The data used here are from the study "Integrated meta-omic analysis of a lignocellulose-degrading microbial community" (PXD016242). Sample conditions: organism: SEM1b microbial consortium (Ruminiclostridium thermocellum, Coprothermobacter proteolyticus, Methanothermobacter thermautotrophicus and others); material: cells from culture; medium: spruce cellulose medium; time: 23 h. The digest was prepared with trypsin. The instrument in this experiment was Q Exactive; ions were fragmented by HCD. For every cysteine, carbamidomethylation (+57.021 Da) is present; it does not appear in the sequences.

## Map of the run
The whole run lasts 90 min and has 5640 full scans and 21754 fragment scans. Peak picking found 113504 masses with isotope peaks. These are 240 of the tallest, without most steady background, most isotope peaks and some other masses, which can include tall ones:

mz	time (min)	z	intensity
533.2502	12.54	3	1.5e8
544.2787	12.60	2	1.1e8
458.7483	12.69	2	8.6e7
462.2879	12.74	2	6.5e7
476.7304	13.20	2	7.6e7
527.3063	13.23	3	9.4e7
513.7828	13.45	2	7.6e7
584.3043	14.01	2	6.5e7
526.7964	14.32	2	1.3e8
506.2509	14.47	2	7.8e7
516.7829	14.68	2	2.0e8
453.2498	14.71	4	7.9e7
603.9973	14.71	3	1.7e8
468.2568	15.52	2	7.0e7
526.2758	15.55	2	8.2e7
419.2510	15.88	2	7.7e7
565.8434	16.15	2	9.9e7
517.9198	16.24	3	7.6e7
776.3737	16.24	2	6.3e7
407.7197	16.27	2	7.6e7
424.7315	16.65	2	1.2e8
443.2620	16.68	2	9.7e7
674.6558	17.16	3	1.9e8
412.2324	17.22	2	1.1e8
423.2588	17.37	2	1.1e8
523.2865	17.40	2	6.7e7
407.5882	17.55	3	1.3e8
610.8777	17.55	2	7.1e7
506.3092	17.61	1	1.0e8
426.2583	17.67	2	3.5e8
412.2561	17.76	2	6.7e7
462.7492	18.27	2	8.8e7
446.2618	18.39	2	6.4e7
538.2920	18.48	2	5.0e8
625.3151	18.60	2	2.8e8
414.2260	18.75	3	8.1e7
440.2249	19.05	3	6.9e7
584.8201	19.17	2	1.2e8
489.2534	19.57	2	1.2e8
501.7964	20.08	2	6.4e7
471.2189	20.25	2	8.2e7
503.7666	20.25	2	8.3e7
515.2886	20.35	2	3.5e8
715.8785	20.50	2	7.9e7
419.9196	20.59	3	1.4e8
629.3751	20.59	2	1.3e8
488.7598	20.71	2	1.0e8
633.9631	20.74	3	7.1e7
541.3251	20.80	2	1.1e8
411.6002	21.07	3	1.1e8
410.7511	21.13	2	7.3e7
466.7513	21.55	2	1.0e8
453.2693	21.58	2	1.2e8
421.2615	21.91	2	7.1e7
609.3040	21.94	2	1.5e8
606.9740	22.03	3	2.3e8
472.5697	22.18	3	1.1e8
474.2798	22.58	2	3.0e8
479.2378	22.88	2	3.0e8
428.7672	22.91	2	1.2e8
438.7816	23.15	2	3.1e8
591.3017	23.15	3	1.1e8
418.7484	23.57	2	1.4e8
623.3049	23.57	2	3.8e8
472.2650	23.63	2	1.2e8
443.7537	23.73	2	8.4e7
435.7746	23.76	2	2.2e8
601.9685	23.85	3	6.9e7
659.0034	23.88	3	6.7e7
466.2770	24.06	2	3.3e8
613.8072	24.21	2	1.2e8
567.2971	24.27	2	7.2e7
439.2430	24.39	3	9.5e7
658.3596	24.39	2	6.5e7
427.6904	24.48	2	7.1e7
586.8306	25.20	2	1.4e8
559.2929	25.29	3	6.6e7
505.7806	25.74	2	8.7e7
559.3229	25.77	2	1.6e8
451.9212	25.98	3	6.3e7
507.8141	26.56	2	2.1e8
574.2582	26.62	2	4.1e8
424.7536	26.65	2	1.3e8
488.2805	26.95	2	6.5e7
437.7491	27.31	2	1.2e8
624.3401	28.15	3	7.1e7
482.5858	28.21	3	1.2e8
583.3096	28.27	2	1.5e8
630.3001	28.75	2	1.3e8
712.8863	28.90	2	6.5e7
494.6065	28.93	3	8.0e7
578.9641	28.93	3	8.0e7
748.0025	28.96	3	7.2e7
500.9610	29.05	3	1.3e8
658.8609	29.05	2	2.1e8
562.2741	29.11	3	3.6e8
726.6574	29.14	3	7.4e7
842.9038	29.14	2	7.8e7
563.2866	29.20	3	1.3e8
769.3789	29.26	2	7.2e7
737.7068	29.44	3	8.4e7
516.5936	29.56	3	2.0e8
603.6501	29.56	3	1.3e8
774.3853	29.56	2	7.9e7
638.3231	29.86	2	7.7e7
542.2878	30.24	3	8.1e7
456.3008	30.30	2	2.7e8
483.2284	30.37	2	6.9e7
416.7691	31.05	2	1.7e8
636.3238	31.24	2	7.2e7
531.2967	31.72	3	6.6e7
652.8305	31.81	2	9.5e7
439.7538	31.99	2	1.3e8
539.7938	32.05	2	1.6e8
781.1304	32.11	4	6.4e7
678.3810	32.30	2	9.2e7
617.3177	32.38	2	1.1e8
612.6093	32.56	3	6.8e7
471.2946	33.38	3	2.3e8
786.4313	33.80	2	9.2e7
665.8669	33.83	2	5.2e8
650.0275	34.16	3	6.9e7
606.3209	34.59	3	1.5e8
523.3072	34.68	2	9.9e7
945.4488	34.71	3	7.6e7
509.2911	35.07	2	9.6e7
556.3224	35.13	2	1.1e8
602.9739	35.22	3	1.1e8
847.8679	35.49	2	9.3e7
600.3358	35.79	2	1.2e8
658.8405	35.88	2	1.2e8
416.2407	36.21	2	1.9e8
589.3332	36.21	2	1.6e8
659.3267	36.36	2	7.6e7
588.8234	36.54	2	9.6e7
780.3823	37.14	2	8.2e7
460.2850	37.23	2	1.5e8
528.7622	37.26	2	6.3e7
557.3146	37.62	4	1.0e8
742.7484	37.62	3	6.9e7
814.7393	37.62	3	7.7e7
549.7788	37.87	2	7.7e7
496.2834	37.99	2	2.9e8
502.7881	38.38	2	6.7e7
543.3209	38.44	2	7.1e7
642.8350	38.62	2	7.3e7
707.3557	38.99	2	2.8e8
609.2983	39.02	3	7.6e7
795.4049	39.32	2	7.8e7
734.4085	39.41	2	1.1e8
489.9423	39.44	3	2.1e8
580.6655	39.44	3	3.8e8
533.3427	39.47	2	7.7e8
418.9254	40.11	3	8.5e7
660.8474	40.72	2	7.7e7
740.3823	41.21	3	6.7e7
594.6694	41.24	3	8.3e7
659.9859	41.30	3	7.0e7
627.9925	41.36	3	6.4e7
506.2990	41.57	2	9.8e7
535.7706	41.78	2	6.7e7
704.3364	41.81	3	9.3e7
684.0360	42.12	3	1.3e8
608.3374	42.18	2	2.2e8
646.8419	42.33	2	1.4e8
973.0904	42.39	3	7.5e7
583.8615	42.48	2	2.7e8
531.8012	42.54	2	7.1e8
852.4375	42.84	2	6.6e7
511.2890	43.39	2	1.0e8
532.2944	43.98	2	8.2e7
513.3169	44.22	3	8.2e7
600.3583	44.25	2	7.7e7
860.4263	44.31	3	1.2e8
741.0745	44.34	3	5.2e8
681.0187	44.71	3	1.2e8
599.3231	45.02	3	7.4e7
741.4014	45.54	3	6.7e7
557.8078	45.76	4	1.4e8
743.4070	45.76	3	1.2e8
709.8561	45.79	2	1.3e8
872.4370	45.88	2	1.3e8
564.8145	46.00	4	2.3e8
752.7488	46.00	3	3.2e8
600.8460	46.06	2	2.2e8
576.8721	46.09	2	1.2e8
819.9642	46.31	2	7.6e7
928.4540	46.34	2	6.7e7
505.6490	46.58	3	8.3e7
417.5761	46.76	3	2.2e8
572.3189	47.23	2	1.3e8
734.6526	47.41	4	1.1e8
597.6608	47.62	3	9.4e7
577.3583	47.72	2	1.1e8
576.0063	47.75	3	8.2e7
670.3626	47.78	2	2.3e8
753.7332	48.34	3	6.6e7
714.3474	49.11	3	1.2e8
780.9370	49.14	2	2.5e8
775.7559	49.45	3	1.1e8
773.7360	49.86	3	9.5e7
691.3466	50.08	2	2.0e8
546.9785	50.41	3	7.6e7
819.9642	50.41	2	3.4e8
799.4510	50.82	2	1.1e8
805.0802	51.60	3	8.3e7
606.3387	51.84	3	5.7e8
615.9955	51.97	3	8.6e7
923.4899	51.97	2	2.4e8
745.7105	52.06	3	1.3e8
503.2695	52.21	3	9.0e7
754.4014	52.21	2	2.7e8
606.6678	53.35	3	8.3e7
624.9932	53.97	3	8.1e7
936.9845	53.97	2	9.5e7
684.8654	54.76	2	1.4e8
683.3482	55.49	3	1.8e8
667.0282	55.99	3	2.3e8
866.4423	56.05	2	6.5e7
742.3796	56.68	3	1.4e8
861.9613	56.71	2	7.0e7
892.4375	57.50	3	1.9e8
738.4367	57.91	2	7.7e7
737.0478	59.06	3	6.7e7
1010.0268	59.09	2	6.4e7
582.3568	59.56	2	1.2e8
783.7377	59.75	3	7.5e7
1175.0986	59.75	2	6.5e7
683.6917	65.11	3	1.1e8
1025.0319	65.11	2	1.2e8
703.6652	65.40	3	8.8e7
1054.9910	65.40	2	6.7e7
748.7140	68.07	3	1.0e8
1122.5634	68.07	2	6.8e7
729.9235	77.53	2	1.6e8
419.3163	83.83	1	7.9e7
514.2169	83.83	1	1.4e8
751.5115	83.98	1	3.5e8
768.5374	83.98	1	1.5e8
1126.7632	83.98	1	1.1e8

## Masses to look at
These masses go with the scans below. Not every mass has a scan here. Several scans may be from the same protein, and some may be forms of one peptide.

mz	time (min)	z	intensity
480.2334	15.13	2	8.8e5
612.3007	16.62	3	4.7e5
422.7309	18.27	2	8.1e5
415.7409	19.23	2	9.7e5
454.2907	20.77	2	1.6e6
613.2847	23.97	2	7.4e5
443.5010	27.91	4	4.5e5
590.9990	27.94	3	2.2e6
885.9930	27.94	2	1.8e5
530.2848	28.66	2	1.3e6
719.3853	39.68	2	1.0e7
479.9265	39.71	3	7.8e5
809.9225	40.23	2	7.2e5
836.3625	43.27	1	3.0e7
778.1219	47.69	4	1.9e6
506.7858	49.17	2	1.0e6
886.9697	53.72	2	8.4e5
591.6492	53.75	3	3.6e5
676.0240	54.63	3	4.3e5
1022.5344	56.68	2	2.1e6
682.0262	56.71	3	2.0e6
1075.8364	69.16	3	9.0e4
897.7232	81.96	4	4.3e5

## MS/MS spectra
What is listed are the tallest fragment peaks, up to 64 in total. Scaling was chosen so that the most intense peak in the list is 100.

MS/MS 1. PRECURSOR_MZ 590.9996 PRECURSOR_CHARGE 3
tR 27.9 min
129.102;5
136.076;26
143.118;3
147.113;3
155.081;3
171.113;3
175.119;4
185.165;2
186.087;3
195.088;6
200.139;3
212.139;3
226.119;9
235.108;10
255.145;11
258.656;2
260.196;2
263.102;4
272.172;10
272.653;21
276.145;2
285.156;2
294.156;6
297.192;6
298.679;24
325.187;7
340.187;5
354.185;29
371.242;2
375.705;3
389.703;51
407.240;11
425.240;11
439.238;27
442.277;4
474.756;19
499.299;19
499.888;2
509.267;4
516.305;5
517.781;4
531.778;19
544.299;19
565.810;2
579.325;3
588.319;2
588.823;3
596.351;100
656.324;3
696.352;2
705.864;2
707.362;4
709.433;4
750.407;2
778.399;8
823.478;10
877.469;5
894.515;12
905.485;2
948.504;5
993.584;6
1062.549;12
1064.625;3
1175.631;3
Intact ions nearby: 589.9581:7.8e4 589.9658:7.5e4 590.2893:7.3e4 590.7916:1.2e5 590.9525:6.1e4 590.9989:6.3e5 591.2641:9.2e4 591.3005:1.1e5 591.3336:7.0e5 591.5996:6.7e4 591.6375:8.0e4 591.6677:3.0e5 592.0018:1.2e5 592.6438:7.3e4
Interpreted peaks: 175.119 = y1+ +R, 272.172 = y2+ +P, 371.242 = y3+ +V, 442.277 = y4+ +A, 499.299 = y5+ +G, 596.351 = y6+ +P, 298.679 = y6++, 709.433 = y7+ +I, 823.478 = y8+ +N, 894.515 = y9+ +A, 993.584 = y10+ +V, 1064.625 = y11+ +A, 195.088 = b2+ +HG, 294.156 = b3+ +V, 407.240 = b4+ +I, 544.299 = b5+ +H, 272.653 = b5++, 707.362 = b6+ +Y, 354.185 = b6++, 778.399 = b7+ +A, 389.703 = b7++, 877.469 = b8+ +V, 439.238 = b8++, 948.504 = b9+ +A, 474.756 = b9++, 1062.549 = b10+ +N, 531.778 = b10++, 1175.631 = b11+ +I, 588.319 = b11++, 750.407 = b15++, 255.145 = y2-NH3+, 579.325 = y6-NH3+, 276.145 = b3-H2O+, 516.305 = a5+, 143.118 = internal AV-CO, 155.081 = internal PG, 171.113 = internal AV, 186.087 = internal AN, 226.119 = internal PGA, 235.108 = internal YA, 285.156 = internal VAN, 325.187 = internal NIP, 136.076 = immonium Y, 588.823 = b11++ M+1
Best hit: HGVIHYAVANIPGAVPR
Confidence: 99%
Next best: -

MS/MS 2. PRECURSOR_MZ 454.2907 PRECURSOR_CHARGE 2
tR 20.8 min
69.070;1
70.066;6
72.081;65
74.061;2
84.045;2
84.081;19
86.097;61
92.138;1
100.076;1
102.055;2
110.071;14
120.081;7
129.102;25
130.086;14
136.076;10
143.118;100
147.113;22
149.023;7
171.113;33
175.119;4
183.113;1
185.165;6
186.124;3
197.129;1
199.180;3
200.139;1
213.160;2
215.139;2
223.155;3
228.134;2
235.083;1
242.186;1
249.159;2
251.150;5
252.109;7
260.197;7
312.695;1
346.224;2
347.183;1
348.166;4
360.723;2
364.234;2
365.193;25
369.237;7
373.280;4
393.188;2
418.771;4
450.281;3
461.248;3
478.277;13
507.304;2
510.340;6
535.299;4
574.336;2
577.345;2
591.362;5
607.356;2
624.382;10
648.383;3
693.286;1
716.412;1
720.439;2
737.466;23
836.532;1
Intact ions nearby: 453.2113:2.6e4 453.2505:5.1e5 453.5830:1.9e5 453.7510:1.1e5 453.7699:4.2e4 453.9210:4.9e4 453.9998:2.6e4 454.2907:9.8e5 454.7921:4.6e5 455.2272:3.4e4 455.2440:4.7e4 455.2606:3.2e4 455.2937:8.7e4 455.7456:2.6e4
Interpreted peaks: 147.113 = y1+ +K, 260.197 = y2+ +L, 373.280 = y3+ +I, 510.340 = y4+ +H, 624.382 = y5+ +N, 312.695 = y5++, 737.466 = y6+ +L, 369.237 = y6++, 836.532 = y7+ +V, 418.771 = y7++, 171.113 = b2+ +AV, 535.299 = b5+ +LNH, 648.383 = b6+ +I, 129.102 = y1-H2O+, 130.086 = y1-NH3+, 242.186 = y2-H2O+, 607.356 = y5-NH3+, 720.439 = y6-NH3+, 360.723 = y6-NH3++, 143.118 = a2+, 507.304 = a5+, 185.165 = internal VL-CO, 200.139 = internal LN-CO, 213.160 = internal VL, 223.155 = internal HI-CO, 228.134 = internal LN, 251.150 = internal HI, 252.109 = internal NH, 364.234 = internal HIL, 365.193 = internal LNH, 478.277 = internal LNHI, 72.081 = immonium V, 84.081 = immonium K-NH3, 86.097 = immonium L/I, 110.071 = immonium H
Best hit: AVLNHILK
Confidence: 99%
Next best: -

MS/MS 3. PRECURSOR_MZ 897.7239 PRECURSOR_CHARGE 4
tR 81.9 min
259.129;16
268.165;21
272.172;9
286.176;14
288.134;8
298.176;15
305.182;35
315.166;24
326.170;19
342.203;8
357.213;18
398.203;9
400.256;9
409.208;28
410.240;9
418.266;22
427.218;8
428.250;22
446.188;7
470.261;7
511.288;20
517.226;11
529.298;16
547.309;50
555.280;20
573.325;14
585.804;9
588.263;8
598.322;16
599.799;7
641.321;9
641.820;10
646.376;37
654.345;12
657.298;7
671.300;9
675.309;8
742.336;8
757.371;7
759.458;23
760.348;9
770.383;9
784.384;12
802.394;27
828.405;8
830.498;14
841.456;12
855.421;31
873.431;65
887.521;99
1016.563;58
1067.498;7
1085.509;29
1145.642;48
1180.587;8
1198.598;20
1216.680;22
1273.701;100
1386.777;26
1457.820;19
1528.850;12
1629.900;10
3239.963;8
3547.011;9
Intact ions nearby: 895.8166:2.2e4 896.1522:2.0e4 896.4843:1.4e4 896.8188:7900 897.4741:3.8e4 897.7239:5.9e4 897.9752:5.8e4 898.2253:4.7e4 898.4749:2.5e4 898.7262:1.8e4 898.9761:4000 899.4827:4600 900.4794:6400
Interpreted peaks: no assignments
Best hit: none found

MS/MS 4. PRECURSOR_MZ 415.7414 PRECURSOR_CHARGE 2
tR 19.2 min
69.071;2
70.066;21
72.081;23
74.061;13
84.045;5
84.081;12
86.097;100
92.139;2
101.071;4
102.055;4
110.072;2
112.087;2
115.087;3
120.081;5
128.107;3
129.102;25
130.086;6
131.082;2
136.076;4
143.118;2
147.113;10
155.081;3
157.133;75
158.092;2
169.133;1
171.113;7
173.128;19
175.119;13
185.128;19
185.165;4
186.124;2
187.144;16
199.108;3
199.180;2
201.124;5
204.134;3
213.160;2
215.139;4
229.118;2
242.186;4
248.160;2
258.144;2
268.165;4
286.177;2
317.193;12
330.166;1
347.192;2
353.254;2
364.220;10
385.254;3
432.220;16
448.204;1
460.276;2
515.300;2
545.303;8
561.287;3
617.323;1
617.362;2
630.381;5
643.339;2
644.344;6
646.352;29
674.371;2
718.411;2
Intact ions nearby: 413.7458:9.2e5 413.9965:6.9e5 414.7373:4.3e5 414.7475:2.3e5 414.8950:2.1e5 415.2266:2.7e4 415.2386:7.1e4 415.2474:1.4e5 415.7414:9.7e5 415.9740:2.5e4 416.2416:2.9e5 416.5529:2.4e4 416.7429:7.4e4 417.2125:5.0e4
Interpreted peaks: 175.119 = y1+ +R, 317.193 = y3+ +AA, 432.220 = y4+ +N[Deamidated], 545.303 = y5+ +I, 646.352 = y6+ +T, 185.128 = b2+ +AI, 286.177 = b3+ +T, 158.092 = y1-NH3+, 268.165 = b3-H2O+, 157.133 = a2+, 187.144 = internal IT-CO, 201.124 = internal IN[Deamidated]-CO, 215.139 = internal IT, 229.118 = internal IN[Deamidated], 330.166 = internal TIN[Deamidated], 74.061 = immonium T, 86.097 = immonium L/I, 112.087 = immonium R-NH3
Best hit: AITIN[Deamidated]AAR
Confidence: 99%
Next best: -

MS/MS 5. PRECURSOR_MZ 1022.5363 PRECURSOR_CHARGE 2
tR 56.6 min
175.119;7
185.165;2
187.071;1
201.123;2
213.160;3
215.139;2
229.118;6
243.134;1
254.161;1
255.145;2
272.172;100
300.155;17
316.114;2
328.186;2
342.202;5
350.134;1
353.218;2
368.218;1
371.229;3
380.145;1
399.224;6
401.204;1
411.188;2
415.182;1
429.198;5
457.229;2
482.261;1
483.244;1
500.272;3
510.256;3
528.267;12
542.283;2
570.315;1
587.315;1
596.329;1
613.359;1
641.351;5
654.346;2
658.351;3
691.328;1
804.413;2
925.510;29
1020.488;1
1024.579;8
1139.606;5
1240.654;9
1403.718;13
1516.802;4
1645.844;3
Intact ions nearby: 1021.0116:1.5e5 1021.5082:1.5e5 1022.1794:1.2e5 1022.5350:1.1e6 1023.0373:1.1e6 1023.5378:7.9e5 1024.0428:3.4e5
Interpreted peaks: 175.119 = y1+ +R, 272.172 = y2+ +P, 587.315 = y5+ +VTD, 658.351 = y6+ +A, 925.510 = y9+ +PGI, 1024.579 = y10+ +V, 1139.606 = y11+ +D, 1240.654 = y12+ +T, 1403.718 = y13+ +Y, 1516.802 = y14+ +I, 1645.844 = y15+ +E, 187.071 = b2+ +AD, 300.155 = b3+ +L, 399.224 = b4+ +V, 528.267 = b5+ +E, 641.351 = b6+ +I, 804.413 = b7+ +Y, 1020.488 = b9+ +TD, 254.161 = y2-H2O+, 255.145 = y2-NH3+, 510.256 = b5-H2O+, 371.229 = a4+, 500.272 = a5+, 613.359 = a6+, 185.165 = internal LV-CO, 201.123 = internal VT, 213.160 = internal LV, 215.139 = internal EI-CO, 229.118 = internal DL, 243.134 = internal EI, 328.186 = internal DLV, 342.202 = internal LVE, 380.145 = internal YTD, 457.229 = internal DLVE
Best hit: ADLVEIYTDVPGIAVTDPR
Confidence: 99%
Next best: -

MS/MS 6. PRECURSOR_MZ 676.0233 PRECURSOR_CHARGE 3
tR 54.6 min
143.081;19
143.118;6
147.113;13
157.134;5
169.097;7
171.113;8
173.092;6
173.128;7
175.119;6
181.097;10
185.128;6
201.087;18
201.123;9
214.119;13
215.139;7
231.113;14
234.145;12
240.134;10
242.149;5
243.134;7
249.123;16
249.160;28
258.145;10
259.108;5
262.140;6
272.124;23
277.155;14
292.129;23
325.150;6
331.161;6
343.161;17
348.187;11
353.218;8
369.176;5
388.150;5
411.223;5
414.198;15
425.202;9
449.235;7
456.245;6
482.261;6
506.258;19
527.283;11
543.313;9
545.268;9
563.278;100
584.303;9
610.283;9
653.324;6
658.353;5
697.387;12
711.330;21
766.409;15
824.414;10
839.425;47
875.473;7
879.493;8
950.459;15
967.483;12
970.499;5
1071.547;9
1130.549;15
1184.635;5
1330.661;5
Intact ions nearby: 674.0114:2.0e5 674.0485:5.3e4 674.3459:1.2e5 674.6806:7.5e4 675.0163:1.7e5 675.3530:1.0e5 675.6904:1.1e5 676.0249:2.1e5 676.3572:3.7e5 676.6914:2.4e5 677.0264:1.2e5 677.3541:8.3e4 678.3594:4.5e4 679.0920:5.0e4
Interpreted peaks: 147.113 = y1+ +K, 262.140 = y2+ +D, 425.202 = y3+ +Y, 610.283 = y5+ +GQ, 711.330 = y6+ +T, 824.414 = y7+ +L, 584.303 = y10++ +ETL, 875.473 = y15++, 259.108 = b2-H2O+, 388.150 = b3-H2O+, 970.499 = b8-H2O+, 1071.547 = b9-H2O+, 1184.635 = b10-H2O+, 249.123 = a2+
Best hit: EFEALRLETLLTGQYDK
Confidence: 99%
Next best: -

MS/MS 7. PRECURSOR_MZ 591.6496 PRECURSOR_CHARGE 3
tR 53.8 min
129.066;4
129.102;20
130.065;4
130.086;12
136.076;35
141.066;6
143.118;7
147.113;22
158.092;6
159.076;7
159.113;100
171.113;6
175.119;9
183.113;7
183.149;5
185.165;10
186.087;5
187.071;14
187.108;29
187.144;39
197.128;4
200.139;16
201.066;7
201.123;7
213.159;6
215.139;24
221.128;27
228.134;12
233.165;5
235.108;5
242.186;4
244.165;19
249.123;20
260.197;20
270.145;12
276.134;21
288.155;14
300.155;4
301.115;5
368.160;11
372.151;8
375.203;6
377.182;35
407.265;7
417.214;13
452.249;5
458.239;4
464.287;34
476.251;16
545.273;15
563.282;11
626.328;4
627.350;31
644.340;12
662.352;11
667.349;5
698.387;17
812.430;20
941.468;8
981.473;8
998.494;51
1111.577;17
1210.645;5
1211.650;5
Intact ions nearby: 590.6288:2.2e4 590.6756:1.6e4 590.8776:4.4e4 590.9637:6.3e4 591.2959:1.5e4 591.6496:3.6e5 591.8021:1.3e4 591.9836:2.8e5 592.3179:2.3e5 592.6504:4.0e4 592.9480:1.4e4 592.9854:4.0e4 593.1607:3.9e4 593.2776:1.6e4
Interpreted peaks: 147.113 = y1+ +K, 260.197 = y2+ +L, 407.265 = y3+ +F, 464.287 = y4+ +G, 627.350 = y5+ +Y, 698.387 = y6+ +A, 812.430 = y7+ +N, 941.468 = y8+ +E, 998.494 = y9+ +G, 1111.577 = y10+ +I, 1210.645 = y11+ +V, 187.108 = b2+ +SV, 288.155 = b3+ +T, 563.282 = b5+ +FQ, 662.352 = b6+ +V, 129.102 = y1-H2O+, 130.086 = y1-NH3+, 242.186 = y2-H2O+, 981.473 = y9-NH3+, 270.145 = b3-H2O+, 417.214 = b4-H2O+, 545.273 = b5-H2O+, 644.340 = b6-H2O+, 159.113 = a2+, 143.118 = internal IG-CO, 158.092 = internal NA-CO, 159.076 = internal GE-CO, 171.113 = internal IG, 183.113 = internal VT-H2O, 185.165 = internal VI-CO, 186.087 = internal NA, 187.071 = internal GE, 200.139 = internal QV-CO, 201.123 = internal VT, 213.159 = internal VI, 221.128 = internal TF-CO, 228.134 = internal QV, 235.108 = internal AY, 249.123 = internal TF, 276.134 = internal FQ, 300.155 = internal IGE, 301.115 = internal GEN, 368.160 = internal YGF, 372.151 = internal GENA, 375.203 = internal FQV, 377.182 = internal TFQ, 476.251 = internal VTFQ, 136.076 = immonium Y, 1211.650 = y11+ M+1
Best hit: SVTFQVIGENAYGFLK
Confidence: 99%
Next best: -

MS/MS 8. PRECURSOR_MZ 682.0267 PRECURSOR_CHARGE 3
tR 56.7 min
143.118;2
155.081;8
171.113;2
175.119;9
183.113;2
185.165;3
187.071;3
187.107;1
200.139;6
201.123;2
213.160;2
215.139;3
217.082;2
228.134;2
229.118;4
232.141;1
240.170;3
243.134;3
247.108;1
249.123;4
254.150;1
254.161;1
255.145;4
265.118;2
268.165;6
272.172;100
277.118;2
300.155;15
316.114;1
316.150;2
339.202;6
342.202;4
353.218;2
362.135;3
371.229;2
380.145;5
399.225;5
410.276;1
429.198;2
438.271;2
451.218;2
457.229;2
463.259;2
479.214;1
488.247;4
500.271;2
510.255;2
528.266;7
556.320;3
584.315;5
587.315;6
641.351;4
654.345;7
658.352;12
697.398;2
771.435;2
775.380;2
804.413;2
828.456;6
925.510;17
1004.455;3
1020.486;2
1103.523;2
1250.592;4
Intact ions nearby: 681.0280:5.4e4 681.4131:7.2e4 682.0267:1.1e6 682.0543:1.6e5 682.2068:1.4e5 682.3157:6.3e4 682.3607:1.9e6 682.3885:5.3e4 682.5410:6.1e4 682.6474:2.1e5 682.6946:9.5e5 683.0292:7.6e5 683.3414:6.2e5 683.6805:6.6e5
The same neutral mass as scan 5, at another charge and at about the same time. Shared peaks include that scan's b6+, b7+, b9+, y1+, y2+, y5+, y6+ and y9+.
Interpreted peaks: 175.119 = y1+ +R, 272.172 = y2+ +P, 488.247 = y4+ +TD, 587.315 = y5+ +V, 658.352 = y6+ +A, 771.435 = y7+ +I, 828.456 = y8+ +G, 925.510 = y9+ +P, 463.259 = y9++, 187.071 = b2+ +AD, 300.155 = b3+ +L, 399.225 = b4+ +V, 528.266 = b5+ +E, 641.351 = b6+ +I, 804.413 = b7+ +Y, 1020.486 = b9+ +TD, 254.161 = y2-H2O+, 255.145 = y2-NH3+, 510.255 = b5-H2O+, 371.229 = a4+, 500.271 = a5+, 143.118 = internal GI-CO, 155.081 = internal PG, 171.113 = internal GI, 183.113 = internal VT-H2O, 185.165 = internal LV-CO, 201.123 = internal VT, 213.160 = internal LV, 215.139 = internal EI-CO, 217.082 = internal TD, 229.118 = internal DL, 243.134 = internal EI, 247.108 = internal YT-H2O, 254.150 = internal VPG, 265.118 = internal YT, 268.165 = internal PGI, 316.150 = internal TDV, 339.202 = internal PGIA, 342.202 = internal LVE, 362.135 = internal YTD-H2O, 380.145 = internal YTD, 438.271 = internal PGIAV, 457.229 = internal DLVE, 479.214 = internal YTDV
Best hit: ADLVEIYTDVPGIAVTDPR
Confidence: 99%
Next best: -

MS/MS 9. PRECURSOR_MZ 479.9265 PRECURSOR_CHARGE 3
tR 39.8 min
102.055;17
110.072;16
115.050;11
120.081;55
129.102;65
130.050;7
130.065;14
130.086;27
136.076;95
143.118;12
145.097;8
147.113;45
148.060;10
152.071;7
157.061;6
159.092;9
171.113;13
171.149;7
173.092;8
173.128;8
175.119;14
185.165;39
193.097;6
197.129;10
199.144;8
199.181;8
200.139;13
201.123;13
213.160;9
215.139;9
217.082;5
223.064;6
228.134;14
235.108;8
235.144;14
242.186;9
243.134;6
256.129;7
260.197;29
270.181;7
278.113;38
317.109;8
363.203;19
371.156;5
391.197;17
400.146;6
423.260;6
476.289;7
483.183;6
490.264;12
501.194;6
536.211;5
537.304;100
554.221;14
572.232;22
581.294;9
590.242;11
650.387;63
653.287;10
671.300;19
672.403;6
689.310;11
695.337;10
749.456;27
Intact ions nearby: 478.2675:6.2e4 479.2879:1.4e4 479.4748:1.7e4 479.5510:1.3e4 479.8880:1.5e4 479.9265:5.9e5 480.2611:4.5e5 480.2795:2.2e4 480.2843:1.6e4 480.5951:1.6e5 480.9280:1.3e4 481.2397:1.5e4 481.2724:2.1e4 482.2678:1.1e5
Interpreted peaks: 147.113 = y1+ +K, 260.197 = y2+ +L, 423.260 = y3+ +Y, 537.304 = y5+ +GG, 650.387 = y6+ +L, 749.456 = y7+ +V, 115.050 = b2+ +GG, 317.109 = b4+ +SD, 590.242 = b7+ +TTA, 689.310 = b8+ +V, 129.102 = y1-H2O+, 130.086 = y1-NH3+, 242.186 = y2-H2O+, 400.146 = b5-H2O+, 501.194 = b6-H2O+, 572.232 = b7-H2O+, 671.300 = b8-H2O+, 143.118 = internal AV-CO, 145.097 = internal TA-CO, 171.113 = internal AV, 171.149 = internal VV-CO, 173.092 = internal TA, 185.165 = internal VL-CO, 199.144 = internal VV, 213.160 = internal VL, 217.082 = internal DT, 228.134 = internal LGG, 270.181 = internal AVV, 278.113 = internal GGY, 391.197 = internal LGGY, 136.076 = immonium Y
Best hit: GGSDTTAVVLGGYLK
Confidence: 99%
Next best: -

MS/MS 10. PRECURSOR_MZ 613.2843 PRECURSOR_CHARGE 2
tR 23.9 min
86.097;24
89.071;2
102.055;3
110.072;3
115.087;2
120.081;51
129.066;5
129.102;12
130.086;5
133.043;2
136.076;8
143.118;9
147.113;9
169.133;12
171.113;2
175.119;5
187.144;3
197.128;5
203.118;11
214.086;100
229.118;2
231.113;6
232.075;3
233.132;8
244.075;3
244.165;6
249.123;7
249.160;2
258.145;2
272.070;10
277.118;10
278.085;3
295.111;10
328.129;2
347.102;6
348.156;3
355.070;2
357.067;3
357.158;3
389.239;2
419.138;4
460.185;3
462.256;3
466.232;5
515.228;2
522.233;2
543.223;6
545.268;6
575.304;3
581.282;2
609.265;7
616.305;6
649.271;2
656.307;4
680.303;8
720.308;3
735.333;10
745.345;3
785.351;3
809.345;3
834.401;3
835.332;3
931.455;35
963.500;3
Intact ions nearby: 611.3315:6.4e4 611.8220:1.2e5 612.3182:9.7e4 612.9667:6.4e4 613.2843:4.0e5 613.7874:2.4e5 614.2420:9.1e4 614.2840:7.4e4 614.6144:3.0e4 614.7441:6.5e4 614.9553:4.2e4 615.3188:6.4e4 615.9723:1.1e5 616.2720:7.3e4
Interpreted peaks: 147.113 = y1+ +K, 389.239 = y3+ +LE, 575.304 = y5+ +GE, 735.333 = y6+ +C, 834.401 = y7+ +V, 931.455 = y8+ +P, 466.232 = y8++, 295.111 = b2+ +FM[Oxidation], 129.102 = y1-H2O+, 130.086 = y1-NH3+, 258.145 = y2-H2O+, 231.113 = b2-CH4SO+, 581.282 = parent-CH4SO++, 347.102 = internal CGE, 357.158 = internal PVC, 460.185 = internal CGEL, 543.223 = internal PVCGE, 656.307 = internal PVCGEL, 86.097 = immonium L/I, 102.055 = immonium E, 120.081 = immonium F, 133.043 = immonium C(cam)
Best hit: FM[Oxidation]PVCGELEK
Confidence: 99%
Next best: -

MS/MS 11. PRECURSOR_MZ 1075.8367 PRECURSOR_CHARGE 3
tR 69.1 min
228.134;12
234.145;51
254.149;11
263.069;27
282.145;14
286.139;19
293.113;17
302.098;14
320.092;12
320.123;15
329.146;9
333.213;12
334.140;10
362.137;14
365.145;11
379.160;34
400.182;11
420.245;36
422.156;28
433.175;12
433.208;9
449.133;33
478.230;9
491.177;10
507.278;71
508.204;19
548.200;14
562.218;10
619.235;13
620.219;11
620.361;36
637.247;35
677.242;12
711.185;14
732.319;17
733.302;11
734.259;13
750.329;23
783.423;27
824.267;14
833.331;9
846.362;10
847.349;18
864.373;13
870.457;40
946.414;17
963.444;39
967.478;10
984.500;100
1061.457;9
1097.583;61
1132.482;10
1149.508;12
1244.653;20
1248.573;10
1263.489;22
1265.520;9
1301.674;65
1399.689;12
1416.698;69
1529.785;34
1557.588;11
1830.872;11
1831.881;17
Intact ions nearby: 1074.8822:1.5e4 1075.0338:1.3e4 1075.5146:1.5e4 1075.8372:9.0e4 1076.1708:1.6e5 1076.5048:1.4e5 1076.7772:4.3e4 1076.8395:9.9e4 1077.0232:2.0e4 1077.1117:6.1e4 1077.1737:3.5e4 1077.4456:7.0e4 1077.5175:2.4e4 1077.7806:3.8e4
Interpreted peaks: 234.145 = y2+ +SK, 333.213 = y3+ +V, 420.245 = y4+ +S, 507.278 = y5+ +S, 620.361 = y6+ +L, 783.423 = y7+ +Y, 870.457 = y8+ +S, 984.500 = y9+ +N, 1097.583 = y10+ +I, 1244.653 = y11+ +F, 1301.674 = y12+ +G, 1416.698 = y13+ +D, 1529.785 = y14+ +L, 1830.872 = y17+ +DGE, 379.160 = b3+ +TNY, 508.204 = b4+ +E, 637.247 = b5+ +E, 750.329 = b6+ +I, 864.373 = b7+ +N, 963.444 = b8+ +V, 1149.508 = b10+ +DA, 1248.573 = b11+ +V, 967.478 = y9-NH3+, 362.137 = b3-NH3+, 491.177 = b4-NH3+, 619.235 = b5-H2O+, 620.219 = b5-NH3+, 732.319 = b6-H2O+, 733.302 = b6-NH3+, 846.362 = b7-H2O+, 847.349 = b7-NH3+, 946.414 = b8-NH3+, 1132.482 = b10-NH3+, 228.134 = internal IN, 263.069 = internal M[Oxidation]D, 286.139 = internal VDA, 293.113 = internal YE, 302.098 = internal DGE, 320.092 = internal M[Oxidation]DG, 320.123 = internal DGF, 329.146 = internal NVD, 365.145 = internal NSY, 400.182 = internal NVDA, 422.156 = internal YEE, 433.175 = internal DAVM[Oxidation], 433.208 = internal LDGF, 449.133 = internal M[Oxidation]DGE, 478.230 = internal INSY, 1831.881 = y17+ M+1
Best hit: TNYEEINVDAVM[Oxidation]DGELDGFINSYLSSVSK
Confidence: 99%
Next best: -

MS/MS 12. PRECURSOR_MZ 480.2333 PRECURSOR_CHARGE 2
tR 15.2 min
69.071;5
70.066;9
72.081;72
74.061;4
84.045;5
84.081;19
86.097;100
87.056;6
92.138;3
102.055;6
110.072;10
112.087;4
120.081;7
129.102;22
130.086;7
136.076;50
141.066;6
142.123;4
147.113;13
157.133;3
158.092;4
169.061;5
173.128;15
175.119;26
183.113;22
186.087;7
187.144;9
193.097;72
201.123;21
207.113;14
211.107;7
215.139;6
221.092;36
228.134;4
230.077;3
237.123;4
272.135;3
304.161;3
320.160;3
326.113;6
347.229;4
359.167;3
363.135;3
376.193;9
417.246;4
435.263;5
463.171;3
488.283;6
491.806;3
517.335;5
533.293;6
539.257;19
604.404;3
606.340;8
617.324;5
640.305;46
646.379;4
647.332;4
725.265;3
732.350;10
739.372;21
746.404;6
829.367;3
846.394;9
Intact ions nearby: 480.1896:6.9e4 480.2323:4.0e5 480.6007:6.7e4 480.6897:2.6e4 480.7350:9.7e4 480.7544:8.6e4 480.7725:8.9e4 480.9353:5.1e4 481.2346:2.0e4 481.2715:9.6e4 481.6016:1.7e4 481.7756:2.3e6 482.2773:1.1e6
Interpreted peaks: 175.119 = y1+ +R, 376.193 = y3+ +SN, 539.257 = y4+ +Y, 640.305 = y5+ +T, 739.372 = y6+ +V, 221.092 = b2+ +GY, 320.160 = b3+ +V, 158.092 = y1-NH3+, 272.135 = y2-NH3+, 359.167 = y3-NH3+, 193.097 = a2+, 173.128 = internal VT-CO, 183.113 = internal VT-H2O, 201.123 = internal VT, 72.081 = immonium V, 74.061 = immonium T, 87.056 = immonium N, 112.087 = immonium R-NH3, 136.076 = immonium Y
Best hit: GYVTYSNR
Confidence: 99%
Next best: -

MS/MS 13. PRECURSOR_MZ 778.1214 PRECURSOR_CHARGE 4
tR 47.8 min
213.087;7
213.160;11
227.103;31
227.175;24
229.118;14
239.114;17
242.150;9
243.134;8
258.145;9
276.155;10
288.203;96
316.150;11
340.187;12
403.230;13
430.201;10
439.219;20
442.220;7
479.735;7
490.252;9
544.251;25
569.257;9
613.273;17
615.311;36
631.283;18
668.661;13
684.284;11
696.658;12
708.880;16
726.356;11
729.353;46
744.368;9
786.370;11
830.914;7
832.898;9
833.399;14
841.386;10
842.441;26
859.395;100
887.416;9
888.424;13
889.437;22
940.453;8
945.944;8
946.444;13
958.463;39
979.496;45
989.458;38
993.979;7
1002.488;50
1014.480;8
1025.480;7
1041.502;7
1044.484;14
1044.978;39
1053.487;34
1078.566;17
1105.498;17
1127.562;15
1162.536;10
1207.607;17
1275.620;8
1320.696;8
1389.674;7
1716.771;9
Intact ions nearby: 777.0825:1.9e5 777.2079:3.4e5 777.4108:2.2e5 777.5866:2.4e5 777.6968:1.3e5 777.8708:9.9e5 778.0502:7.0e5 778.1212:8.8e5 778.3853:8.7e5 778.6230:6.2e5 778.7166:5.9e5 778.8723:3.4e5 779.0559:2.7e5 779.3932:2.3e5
Interpreted peaks: 288.203 = y2+ +LR, 403.230 = y3+ +D, 615.311 = y5+ +PD, 729.353 = y6+ +N, 842.441 = y7+ +I, 979.496 = y8+ +H, 490.252 = y8++, 1078.566 = y9+ +V, 1207.607 = y10+ +E, 1320.696 = y11+ +I, 832.898 = y14++ +NDD, 889.437 = y15++ +L, 1002.488 = y17++ +PE, 668.661 = y17+++, 239.114 = b2+ +HT, 544.251 = b5+ +SFA, 631.283 = b6+ +S, 744.368 = b7+ +L, 859.395 = b8+ +D, 430.201 = b8++, 958.463 = b9+ +V, 479.735 = b9++, 1105.498 = b10+ +M[Oxidation], 993.979 = y17-NH3++, 613.273 = b6-H2O+, 726.356 = b7-H2O+, 841.386 = b8-H2O+, 940.453 = b9-H2O+, 1041.502 = b10-CH4SO+, 213.087 = internal PD, 227.103 = internal PE, 229.118 = internal LD, 243.134 = internal EL, 316.150 = internal SLD, 340.187 = internal PEL, 569.257 = internal PELND, 684.284 = internal PELNDD, 833.399 = y14++ M+1
Best hit: HTSFASLDVM[Oxidation]PELNDDIEVHINPDDLR with an M+1 precursor
Confidence: 99%
Next best: -

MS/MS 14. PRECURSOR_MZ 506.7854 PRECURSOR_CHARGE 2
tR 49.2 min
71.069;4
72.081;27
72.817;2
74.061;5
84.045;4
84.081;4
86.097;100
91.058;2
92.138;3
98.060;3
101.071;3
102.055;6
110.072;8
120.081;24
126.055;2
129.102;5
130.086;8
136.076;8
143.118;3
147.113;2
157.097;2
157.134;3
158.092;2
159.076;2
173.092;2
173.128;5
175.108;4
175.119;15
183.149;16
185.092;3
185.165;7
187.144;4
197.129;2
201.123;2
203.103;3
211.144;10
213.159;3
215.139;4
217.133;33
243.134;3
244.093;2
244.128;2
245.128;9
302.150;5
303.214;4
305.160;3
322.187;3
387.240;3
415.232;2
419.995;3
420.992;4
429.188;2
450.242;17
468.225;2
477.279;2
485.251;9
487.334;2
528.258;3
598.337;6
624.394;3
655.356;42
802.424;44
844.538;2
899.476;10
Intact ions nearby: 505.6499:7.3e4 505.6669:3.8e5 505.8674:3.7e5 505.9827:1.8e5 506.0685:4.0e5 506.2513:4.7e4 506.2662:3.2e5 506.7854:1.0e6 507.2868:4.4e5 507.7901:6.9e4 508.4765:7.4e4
Interpreted peaks: 175.119 = y1+ +R, 322.187 = y2+ +F, 485.251 = y3+ +Y, 598.337 = y4+ +I, 655.356 = y5+ +G, 802.424 = y6+ +F, 899.476 = y7+ +P, 450.242 = y7++, 211.144 = b2+ +LP, 415.232 = b4+ +FG, 158.092 = y1-NH3+, 305.160 = y2-NH3+, 468.225 = y3-NH3+, 183.149 = a2+, 387.240 = a4+, 217.133 = internal PF-CO, 245.128 = internal PF, 302.150 = internal PFG, 86.097 = immonium L/I, 120.081 = immonium F, 136.076 = immonium Y
Best hit: LPFGIYFR
Confidence: 99%
Next best: -

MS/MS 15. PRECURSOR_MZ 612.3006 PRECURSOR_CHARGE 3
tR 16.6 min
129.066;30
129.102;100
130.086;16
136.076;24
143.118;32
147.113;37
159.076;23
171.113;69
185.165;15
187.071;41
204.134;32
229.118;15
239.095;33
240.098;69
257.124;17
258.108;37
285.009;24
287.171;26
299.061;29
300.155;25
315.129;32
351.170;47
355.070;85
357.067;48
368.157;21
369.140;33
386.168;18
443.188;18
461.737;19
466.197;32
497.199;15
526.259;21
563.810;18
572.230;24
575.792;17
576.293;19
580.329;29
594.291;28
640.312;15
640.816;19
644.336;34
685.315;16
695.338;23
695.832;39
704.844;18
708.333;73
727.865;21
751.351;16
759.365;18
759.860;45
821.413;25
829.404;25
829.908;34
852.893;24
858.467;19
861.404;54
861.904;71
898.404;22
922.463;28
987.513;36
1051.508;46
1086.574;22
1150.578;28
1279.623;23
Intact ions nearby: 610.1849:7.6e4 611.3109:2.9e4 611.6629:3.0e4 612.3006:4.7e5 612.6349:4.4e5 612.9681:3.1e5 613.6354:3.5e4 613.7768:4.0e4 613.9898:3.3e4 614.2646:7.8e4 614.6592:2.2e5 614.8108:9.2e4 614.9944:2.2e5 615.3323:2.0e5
Interpreted peaks: 147.113 = y1+ +K, 204.134 = y2+ +G, 351.170 = y3+ +M[Oxidation], 466.197 = y4+ +D, 594.291 = y5+ +K, 708.333 = y6+ +N, 821.413 = y7+ +I, 922.463 = y8+ +T, 461.737 = y8++, 1051.508 = y9+ +E, 526.259 = y9++, 1150.578 = y10+ +V, 575.792 = y10++, 1279.623 = y11+ +E, 640.312 = y11++, 861.404 = y15++, 171.113 = b2+ +IG, 300.155 = b3+ +E, 685.315 = b6+ +QQE, 129.102 = y1-H2O+, 130.086 = y1-NH3+, 287.171 = y3-CH4SO+, 644.336 = y6-CH4SO+, 858.467 = y8-CH4SO+, 987.513 = y9-CH4SO+, 1086.574 = y10-CH4SO+, 695.338 = y12-H2O++, 695.832 = y12-NH3++, 759.365 = y13-H2O++, 759.860 = y13-NH3++, 829.404 = y15-CH4SO++, 852.893 = y15-NH3++, 143.118 = a2+, 159.076 = internal GE-CO, 187.071 = internal GE, 229.118 = internal EV, 240.098 = internal EQ-H2O, 257.124 = internal QQ, 258.108 = internal EQ, 315.129 = internal GEQ, 368.157 = internal EQQ-H2O, 386.168 = internal EQQ, 443.188 = internal GEQQ, 576.293 = y10++ M+1, 640.816 = y11++ M+1, 829.908 = y15-CH4SO++ M+1, 861.904 = y15++ M+1
Best hit: IGEQQEVETINKDM[Oxidation]GK
Confidence: 99%
Next best: -

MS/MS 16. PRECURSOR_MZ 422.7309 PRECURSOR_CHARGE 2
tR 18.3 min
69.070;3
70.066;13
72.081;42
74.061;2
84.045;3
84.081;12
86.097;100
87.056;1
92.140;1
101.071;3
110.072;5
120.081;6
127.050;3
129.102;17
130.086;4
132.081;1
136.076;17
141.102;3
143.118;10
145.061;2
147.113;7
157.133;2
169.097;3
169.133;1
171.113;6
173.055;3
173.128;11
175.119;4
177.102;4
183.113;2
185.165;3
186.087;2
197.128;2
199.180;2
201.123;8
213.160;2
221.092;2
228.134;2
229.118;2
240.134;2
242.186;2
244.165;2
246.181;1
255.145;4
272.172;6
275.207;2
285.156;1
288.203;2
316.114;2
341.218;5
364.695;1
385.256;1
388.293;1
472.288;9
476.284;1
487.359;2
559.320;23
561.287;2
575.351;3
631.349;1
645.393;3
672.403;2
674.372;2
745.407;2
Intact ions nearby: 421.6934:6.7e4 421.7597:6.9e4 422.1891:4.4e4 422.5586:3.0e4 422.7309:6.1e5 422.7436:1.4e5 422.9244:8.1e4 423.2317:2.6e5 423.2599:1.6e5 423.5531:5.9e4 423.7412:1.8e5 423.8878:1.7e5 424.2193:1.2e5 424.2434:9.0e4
Interpreted peaks: 175.119 = y1+ +R, 272.172 = y2+ +P, 385.256 = y3+ +I, 472.288 = y4+ +S, 559.320 = y5+ +S, 672.403 = y6+ +I, 173.055 = b2+ +GD, 255.145 = y2-NH3+, 228.134 = y4-NH3++, 145.061 = a2+, 173.128 = internal IS-CO, 183.113 = internal IS-H2O, 201.123 = internal IS, 229.118 = internal DI, 70.066 = immonium P, 86.097 = immonium L/I
Best hit: GDISSIPR
Confidence: 99%
Next best: -

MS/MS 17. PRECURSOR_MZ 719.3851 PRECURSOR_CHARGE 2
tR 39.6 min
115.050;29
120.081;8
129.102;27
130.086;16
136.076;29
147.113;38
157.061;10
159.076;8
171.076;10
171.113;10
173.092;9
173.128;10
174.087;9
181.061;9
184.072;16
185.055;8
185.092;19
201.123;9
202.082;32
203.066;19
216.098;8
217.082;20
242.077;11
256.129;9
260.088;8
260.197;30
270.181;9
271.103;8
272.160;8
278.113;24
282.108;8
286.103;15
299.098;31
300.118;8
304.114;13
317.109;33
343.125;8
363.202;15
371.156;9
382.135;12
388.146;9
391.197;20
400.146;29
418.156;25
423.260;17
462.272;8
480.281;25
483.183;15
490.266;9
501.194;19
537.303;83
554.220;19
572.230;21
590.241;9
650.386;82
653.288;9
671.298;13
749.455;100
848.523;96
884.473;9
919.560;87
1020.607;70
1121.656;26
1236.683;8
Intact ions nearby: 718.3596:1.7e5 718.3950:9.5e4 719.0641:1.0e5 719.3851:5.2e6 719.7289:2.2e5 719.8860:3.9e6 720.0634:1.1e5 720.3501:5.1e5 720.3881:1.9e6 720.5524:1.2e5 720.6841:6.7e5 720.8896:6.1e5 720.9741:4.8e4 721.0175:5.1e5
The same neutral mass as scan 9, at another charge and at about the same time. Shared peaks include that scan's b4+, b7+, y1+, y2+, y3+, y5+, y6+ and y7+.
Interpreted peaks: 147.113 = y1+ +K, 260.197 = y2+ +L, 423.260 = y3+ +Y, 480.281 = y4+ +G, 537.303 = y5+ +G, 650.386 = y6+ +L, 749.455 = y7+ +V, 848.523 = y8+ +V, 919.560 = y9+ +A, 1020.607 = y10+ +T, 1121.656 = y11+ +T, 1236.683 = y12+ +D, 115.050 = b2+ +GG, 202.082 = b3+ +S, 317.109 = b4+ +D, 418.156 = b5+ +T, 590.241 = b7+ +TA, 129.102 = y1-H2O+, 130.086 = y1-NH3+, 462.272 = y4-H2O+, 184.072 = b3-H2O+, 299.098 = b4-H2O+, 400.146 = b5-H2O+, 501.194 = b6-H2O+, 572.230 = b7-H2O+, 671.298 = b8-H2O+, 174.087 = a3+, 171.113 = internal AV, 173.092 = internal TA, 185.055 = internal SD-H2O, 203.066 = internal SD, 217.082 = internal DT, 242.077 = internal GSD-H2O, 260.088 = internal GSD, 270.181 = internal AVV, 272.160 = internal TAV, 278.113 = internal GGY, 286.103 = internal SDT-H2O, 304.114 = internal SDT, 391.197 = internal LGGY, 136.076 = immonium Y
Best hit: GGSDTTAVVLGGYLK
Confidence: 99%
Next best: -

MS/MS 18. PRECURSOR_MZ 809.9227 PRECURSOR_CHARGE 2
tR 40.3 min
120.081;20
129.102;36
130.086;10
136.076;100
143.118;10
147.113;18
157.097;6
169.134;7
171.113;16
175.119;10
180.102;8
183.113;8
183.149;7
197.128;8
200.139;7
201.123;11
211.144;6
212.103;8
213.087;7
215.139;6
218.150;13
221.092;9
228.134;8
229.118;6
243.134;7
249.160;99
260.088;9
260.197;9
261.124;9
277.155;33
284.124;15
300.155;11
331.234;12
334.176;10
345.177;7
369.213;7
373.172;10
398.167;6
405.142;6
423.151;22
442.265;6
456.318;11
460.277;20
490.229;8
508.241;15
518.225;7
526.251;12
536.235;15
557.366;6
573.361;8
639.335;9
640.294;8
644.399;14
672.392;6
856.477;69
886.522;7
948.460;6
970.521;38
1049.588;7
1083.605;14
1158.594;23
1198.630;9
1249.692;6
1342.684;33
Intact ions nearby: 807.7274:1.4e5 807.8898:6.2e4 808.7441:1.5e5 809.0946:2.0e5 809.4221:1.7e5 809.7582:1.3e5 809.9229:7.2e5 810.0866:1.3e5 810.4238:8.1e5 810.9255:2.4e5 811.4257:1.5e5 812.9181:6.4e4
Interpreted peaks: 147.113 = y1+ +K, 218.150 = y2+ +A, 331.234 = y3+ +L, 460.277 = y4+ +E, 573.361 = y5+ +I, 644.399 = y6+ +A, 856.477 = y8+ +PD, 970.521 = y9+ +N, 1083.605 = y10+ +I, 1198.630 = y11+ +D, 1342.684 = y13+ +GS, 277.155 = b2+ +IY, 334.176 = b3+ +G, 536.235 = b5+ +SD, 129.102 = y1-H2O+, 130.086 = y1-NH3+, 200.139 = y2-H2O+, 201.123 = y2-NH3+, 442.265 = y4-H2O+, 518.225 = b5-H2O+, 249.160 = a2+, 508.241 = a5+, 212.103 = internal NP, 213.087 = internal PD, 215.139 = internal IE-CO, 221.092 = internal YG, 228.134 = internal IN, 229.118 = internal DI, 243.134 = internal IE, 260.088 = internal GSD, 284.124 = internal PDA, 300.155 = internal DAI, 373.172 = internal GSDI, 398.167 = internal NPDA, 423.151 = internal YGSD, 526.251 = internal PDAIE, 639.335 = internal PDAIEL, 136.076 = immonium Y
Best hit: IYGSDINPDAIELAK
Confidence: 99%
Next best: -

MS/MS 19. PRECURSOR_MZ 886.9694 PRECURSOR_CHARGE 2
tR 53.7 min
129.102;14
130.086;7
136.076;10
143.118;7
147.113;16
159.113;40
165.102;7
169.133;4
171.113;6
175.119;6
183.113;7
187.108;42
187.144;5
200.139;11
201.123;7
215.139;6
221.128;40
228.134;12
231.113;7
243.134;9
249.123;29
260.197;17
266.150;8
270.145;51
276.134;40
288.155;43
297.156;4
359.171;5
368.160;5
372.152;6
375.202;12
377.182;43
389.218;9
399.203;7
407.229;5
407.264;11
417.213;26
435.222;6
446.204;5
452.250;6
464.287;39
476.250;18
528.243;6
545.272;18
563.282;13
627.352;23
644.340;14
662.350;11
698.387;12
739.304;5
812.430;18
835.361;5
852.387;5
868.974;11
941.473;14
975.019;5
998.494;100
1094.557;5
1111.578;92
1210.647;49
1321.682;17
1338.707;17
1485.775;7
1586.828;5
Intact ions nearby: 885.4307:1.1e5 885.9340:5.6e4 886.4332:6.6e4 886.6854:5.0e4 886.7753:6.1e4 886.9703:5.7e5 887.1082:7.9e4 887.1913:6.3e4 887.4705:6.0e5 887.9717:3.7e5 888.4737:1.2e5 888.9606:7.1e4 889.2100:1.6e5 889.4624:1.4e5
The same neutral mass as scan 7, at another charge and at about the same time. Recurring here: scan 7's y4+, y5+, y6+, y7+, y8+, y9+, y10+ and y11+.
Interpreted peaks: 147.113 = y1+ +K, 260.197 = y2+ +L, 407.264 = y3+ +F, 464.287 = y4+ +G, 627.352 = y5+ +Y, 698.387 = y6+ +A, 812.430 = y7+ +N, 941.473 = y8+ +E, 998.494 = y9+ +G, 1111.578 = y10+ +I, 1210.647 = y11+ +V, 1338.707 = y12+ +Q, 1485.775 = y13+ +F, 1586.828 = y14+ +T, 187.108 = b2+ +SV, 288.155 = b3+ +T, 435.222 = b4+ +F, 563.282 = b5+ +Q, 662.350 = b6+ +V, 129.102 = y1-H2O+, 130.086 = y1-NH3+, 1094.557 = y10-NH3+, 1321.682 = y12-NH3+, 270.145 = b3-H2O+, 417.213 = b4-H2O+, 545.272 = b5-H2O+, 644.340 = b6-H2O+, 159.113 = a2+, 407.229 = a4+, 143.118 = internal IG-CO, 171.113 = internal IG, 183.113 = internal VT-H2O, 200.139 = internal QV-CO, 201.123 = internal VT, 221.128 = internal TF-CO, 228.134 = internal QV, 231.113 = internal TF-H2O, 249.123 = internal TF, 276.134 = internal FQ, 359.171 = internal TFQ-H2O, 368.160 = internal YGF, 372.152 = internal GENA, 375.202 = internal FQV, 377.182 = internal TFQ, 476.250 = internal VTFQ, 136.076 = immonium Y
Best hit: SVTFQVIGENAYGFLK
Confidence: 99%
Next best: -

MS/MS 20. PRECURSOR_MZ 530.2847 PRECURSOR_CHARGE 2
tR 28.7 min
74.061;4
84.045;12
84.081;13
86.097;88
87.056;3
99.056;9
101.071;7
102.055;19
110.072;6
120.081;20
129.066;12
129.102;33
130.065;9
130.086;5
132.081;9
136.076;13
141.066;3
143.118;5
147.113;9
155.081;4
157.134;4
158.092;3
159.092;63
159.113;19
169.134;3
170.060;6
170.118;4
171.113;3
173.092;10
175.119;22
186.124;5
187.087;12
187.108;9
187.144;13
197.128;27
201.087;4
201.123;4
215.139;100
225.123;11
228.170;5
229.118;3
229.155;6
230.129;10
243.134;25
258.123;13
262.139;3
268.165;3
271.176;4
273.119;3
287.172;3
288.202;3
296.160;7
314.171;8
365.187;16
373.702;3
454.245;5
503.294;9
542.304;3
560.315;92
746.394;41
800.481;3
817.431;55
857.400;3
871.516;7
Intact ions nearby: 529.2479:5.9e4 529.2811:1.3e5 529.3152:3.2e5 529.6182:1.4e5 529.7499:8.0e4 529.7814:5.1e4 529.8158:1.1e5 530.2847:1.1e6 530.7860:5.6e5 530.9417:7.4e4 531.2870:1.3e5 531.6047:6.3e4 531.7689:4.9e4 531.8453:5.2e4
Interpreted peaks: 175.119 = y1+ +R, 288.202 = y2+ +I, 503.294 = y4+ +SQ, 560.315 = y5+ +G, 746.394 = y6+ +W, 373.702 = y6++, 817.431 = y7+ +A, 243.134 = b2+ +EI, 314.171 = b3+ +A, 158.092 = y1-NH3+, 271.176 = y2-NH3+, 542.304 = y5-H2O+, 365.187 = y6-NH3++, 225.123 = b2-H2O+, 296.160 = b3-H2O+, 102.055 = a1+, 215.139 = a2+, 230.129 = internal AW-CO, 258.123 = internal AW, 273.119 = internal GSQ, 84.045 = immonium E-H2O, 86.097 = immonium L/I, 101.071 = immonium Q, 159.092 = immonium W
Best hit: EIAWGSQIR
Confidence: 99%
Next best: -

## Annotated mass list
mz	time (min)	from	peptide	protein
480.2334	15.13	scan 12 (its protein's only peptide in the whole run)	GYVTYSNR	cinA (rests on one peptide)
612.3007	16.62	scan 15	IGEQQEVETINKDM[Oxidation]GK	rRNA (Guanine-N(2)-)-methyltransferase (A3DK01)
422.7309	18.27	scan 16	GDISSIPR	rRNA (Guanine-N(2)-)-methyltransferase (A3DK01)
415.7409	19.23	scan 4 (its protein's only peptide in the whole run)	AITIN[Deamidated]AAR	Amidohydrolase (L7VTC2) (rests on one peptide)
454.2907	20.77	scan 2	AVLNHILK	Aspartokinase (F4LQV8)
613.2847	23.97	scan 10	FM[Oxidation]PVCGELEK	ahcY
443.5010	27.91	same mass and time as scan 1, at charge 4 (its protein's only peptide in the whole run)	HGVIHYAVANIPGAVPR	Alanine dehydrogenase (A0A1H2QAR3) (rests on one peptide)
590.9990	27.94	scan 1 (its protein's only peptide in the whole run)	HGVIHYAVANIPGAVPR	Alanine dehydrogenase (A0A1H2QAR3) (rests on one peptide)
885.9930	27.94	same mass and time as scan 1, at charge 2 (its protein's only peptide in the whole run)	HGVIHYAVANIPGAVPR	Alanine dehydrogenase (A0A1H2QAR3) (rests on one peptide)
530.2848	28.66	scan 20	EIAWGSQIR	prfB
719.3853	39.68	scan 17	GGSDTTAVVLGGYLK	Aspartokinase (F4LQV8)
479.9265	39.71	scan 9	GGSDTTAVVLGGYLK	Aspartokinase (F4LQV8)
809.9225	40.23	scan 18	IYGSDINPDAIELAK	rRNA (Guanine-N(2)-)-methyltransferase (A3DK01)
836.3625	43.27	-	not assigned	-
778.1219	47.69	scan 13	HTSFASLDVM[Oxidation]PELNDDIEVHINPDDLR with an M+1 precursor	prfB
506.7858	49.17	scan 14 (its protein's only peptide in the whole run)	LPFGIYFR	Binding-protein-dependent transport systems inner membrane component (A3DE71) (rests on one peptide)
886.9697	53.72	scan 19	SVTFQVIGENAYGFLK	prfB
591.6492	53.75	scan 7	SVTFQVIGENAYGFLK	prfB
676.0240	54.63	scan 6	EFEALRLETLLTGQYDK	prfB
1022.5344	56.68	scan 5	ADLVEIYTDVPGIAVTDPR	Aspartokinase (F4LQV8)
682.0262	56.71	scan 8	ADLVEIYTDVPGIAVTDPR	Aspartokinase (F4LQV8)
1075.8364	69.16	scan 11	TNYEEINVDAVM[Oxidation]DGELDGFINSYLSSVSK	prfB
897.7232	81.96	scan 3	not assigned	-

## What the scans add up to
- Scans 2, 5, 8, 9 and 17: 3 peptides of Aspartokinase (TEPIRE1_2138, F4LQV8, Tepidanaerobacter acetatoxydans). These scans cover residues 21-28 and 156-189 of its 394 residues.
- Scans 6, 7, 11, 13, 19 and 20: 5 peptides of Peptide chain release factor 2 (prfB, A3DCC4, Acetivibrio thermocellus). These scans cover residues 91-107, 160-175, 196-222, 298-306 and 321-349 of its 357 residues.
- Scans 15, 16 and 18: 3 peptides of rRNA (Guanine-N(2)-)-methyltransferase (Cthe_3084, A3DK01, Acetivibrio thermocellus). These scans cover residues 41-48, 255-269 and 310-325 of its 378 residues.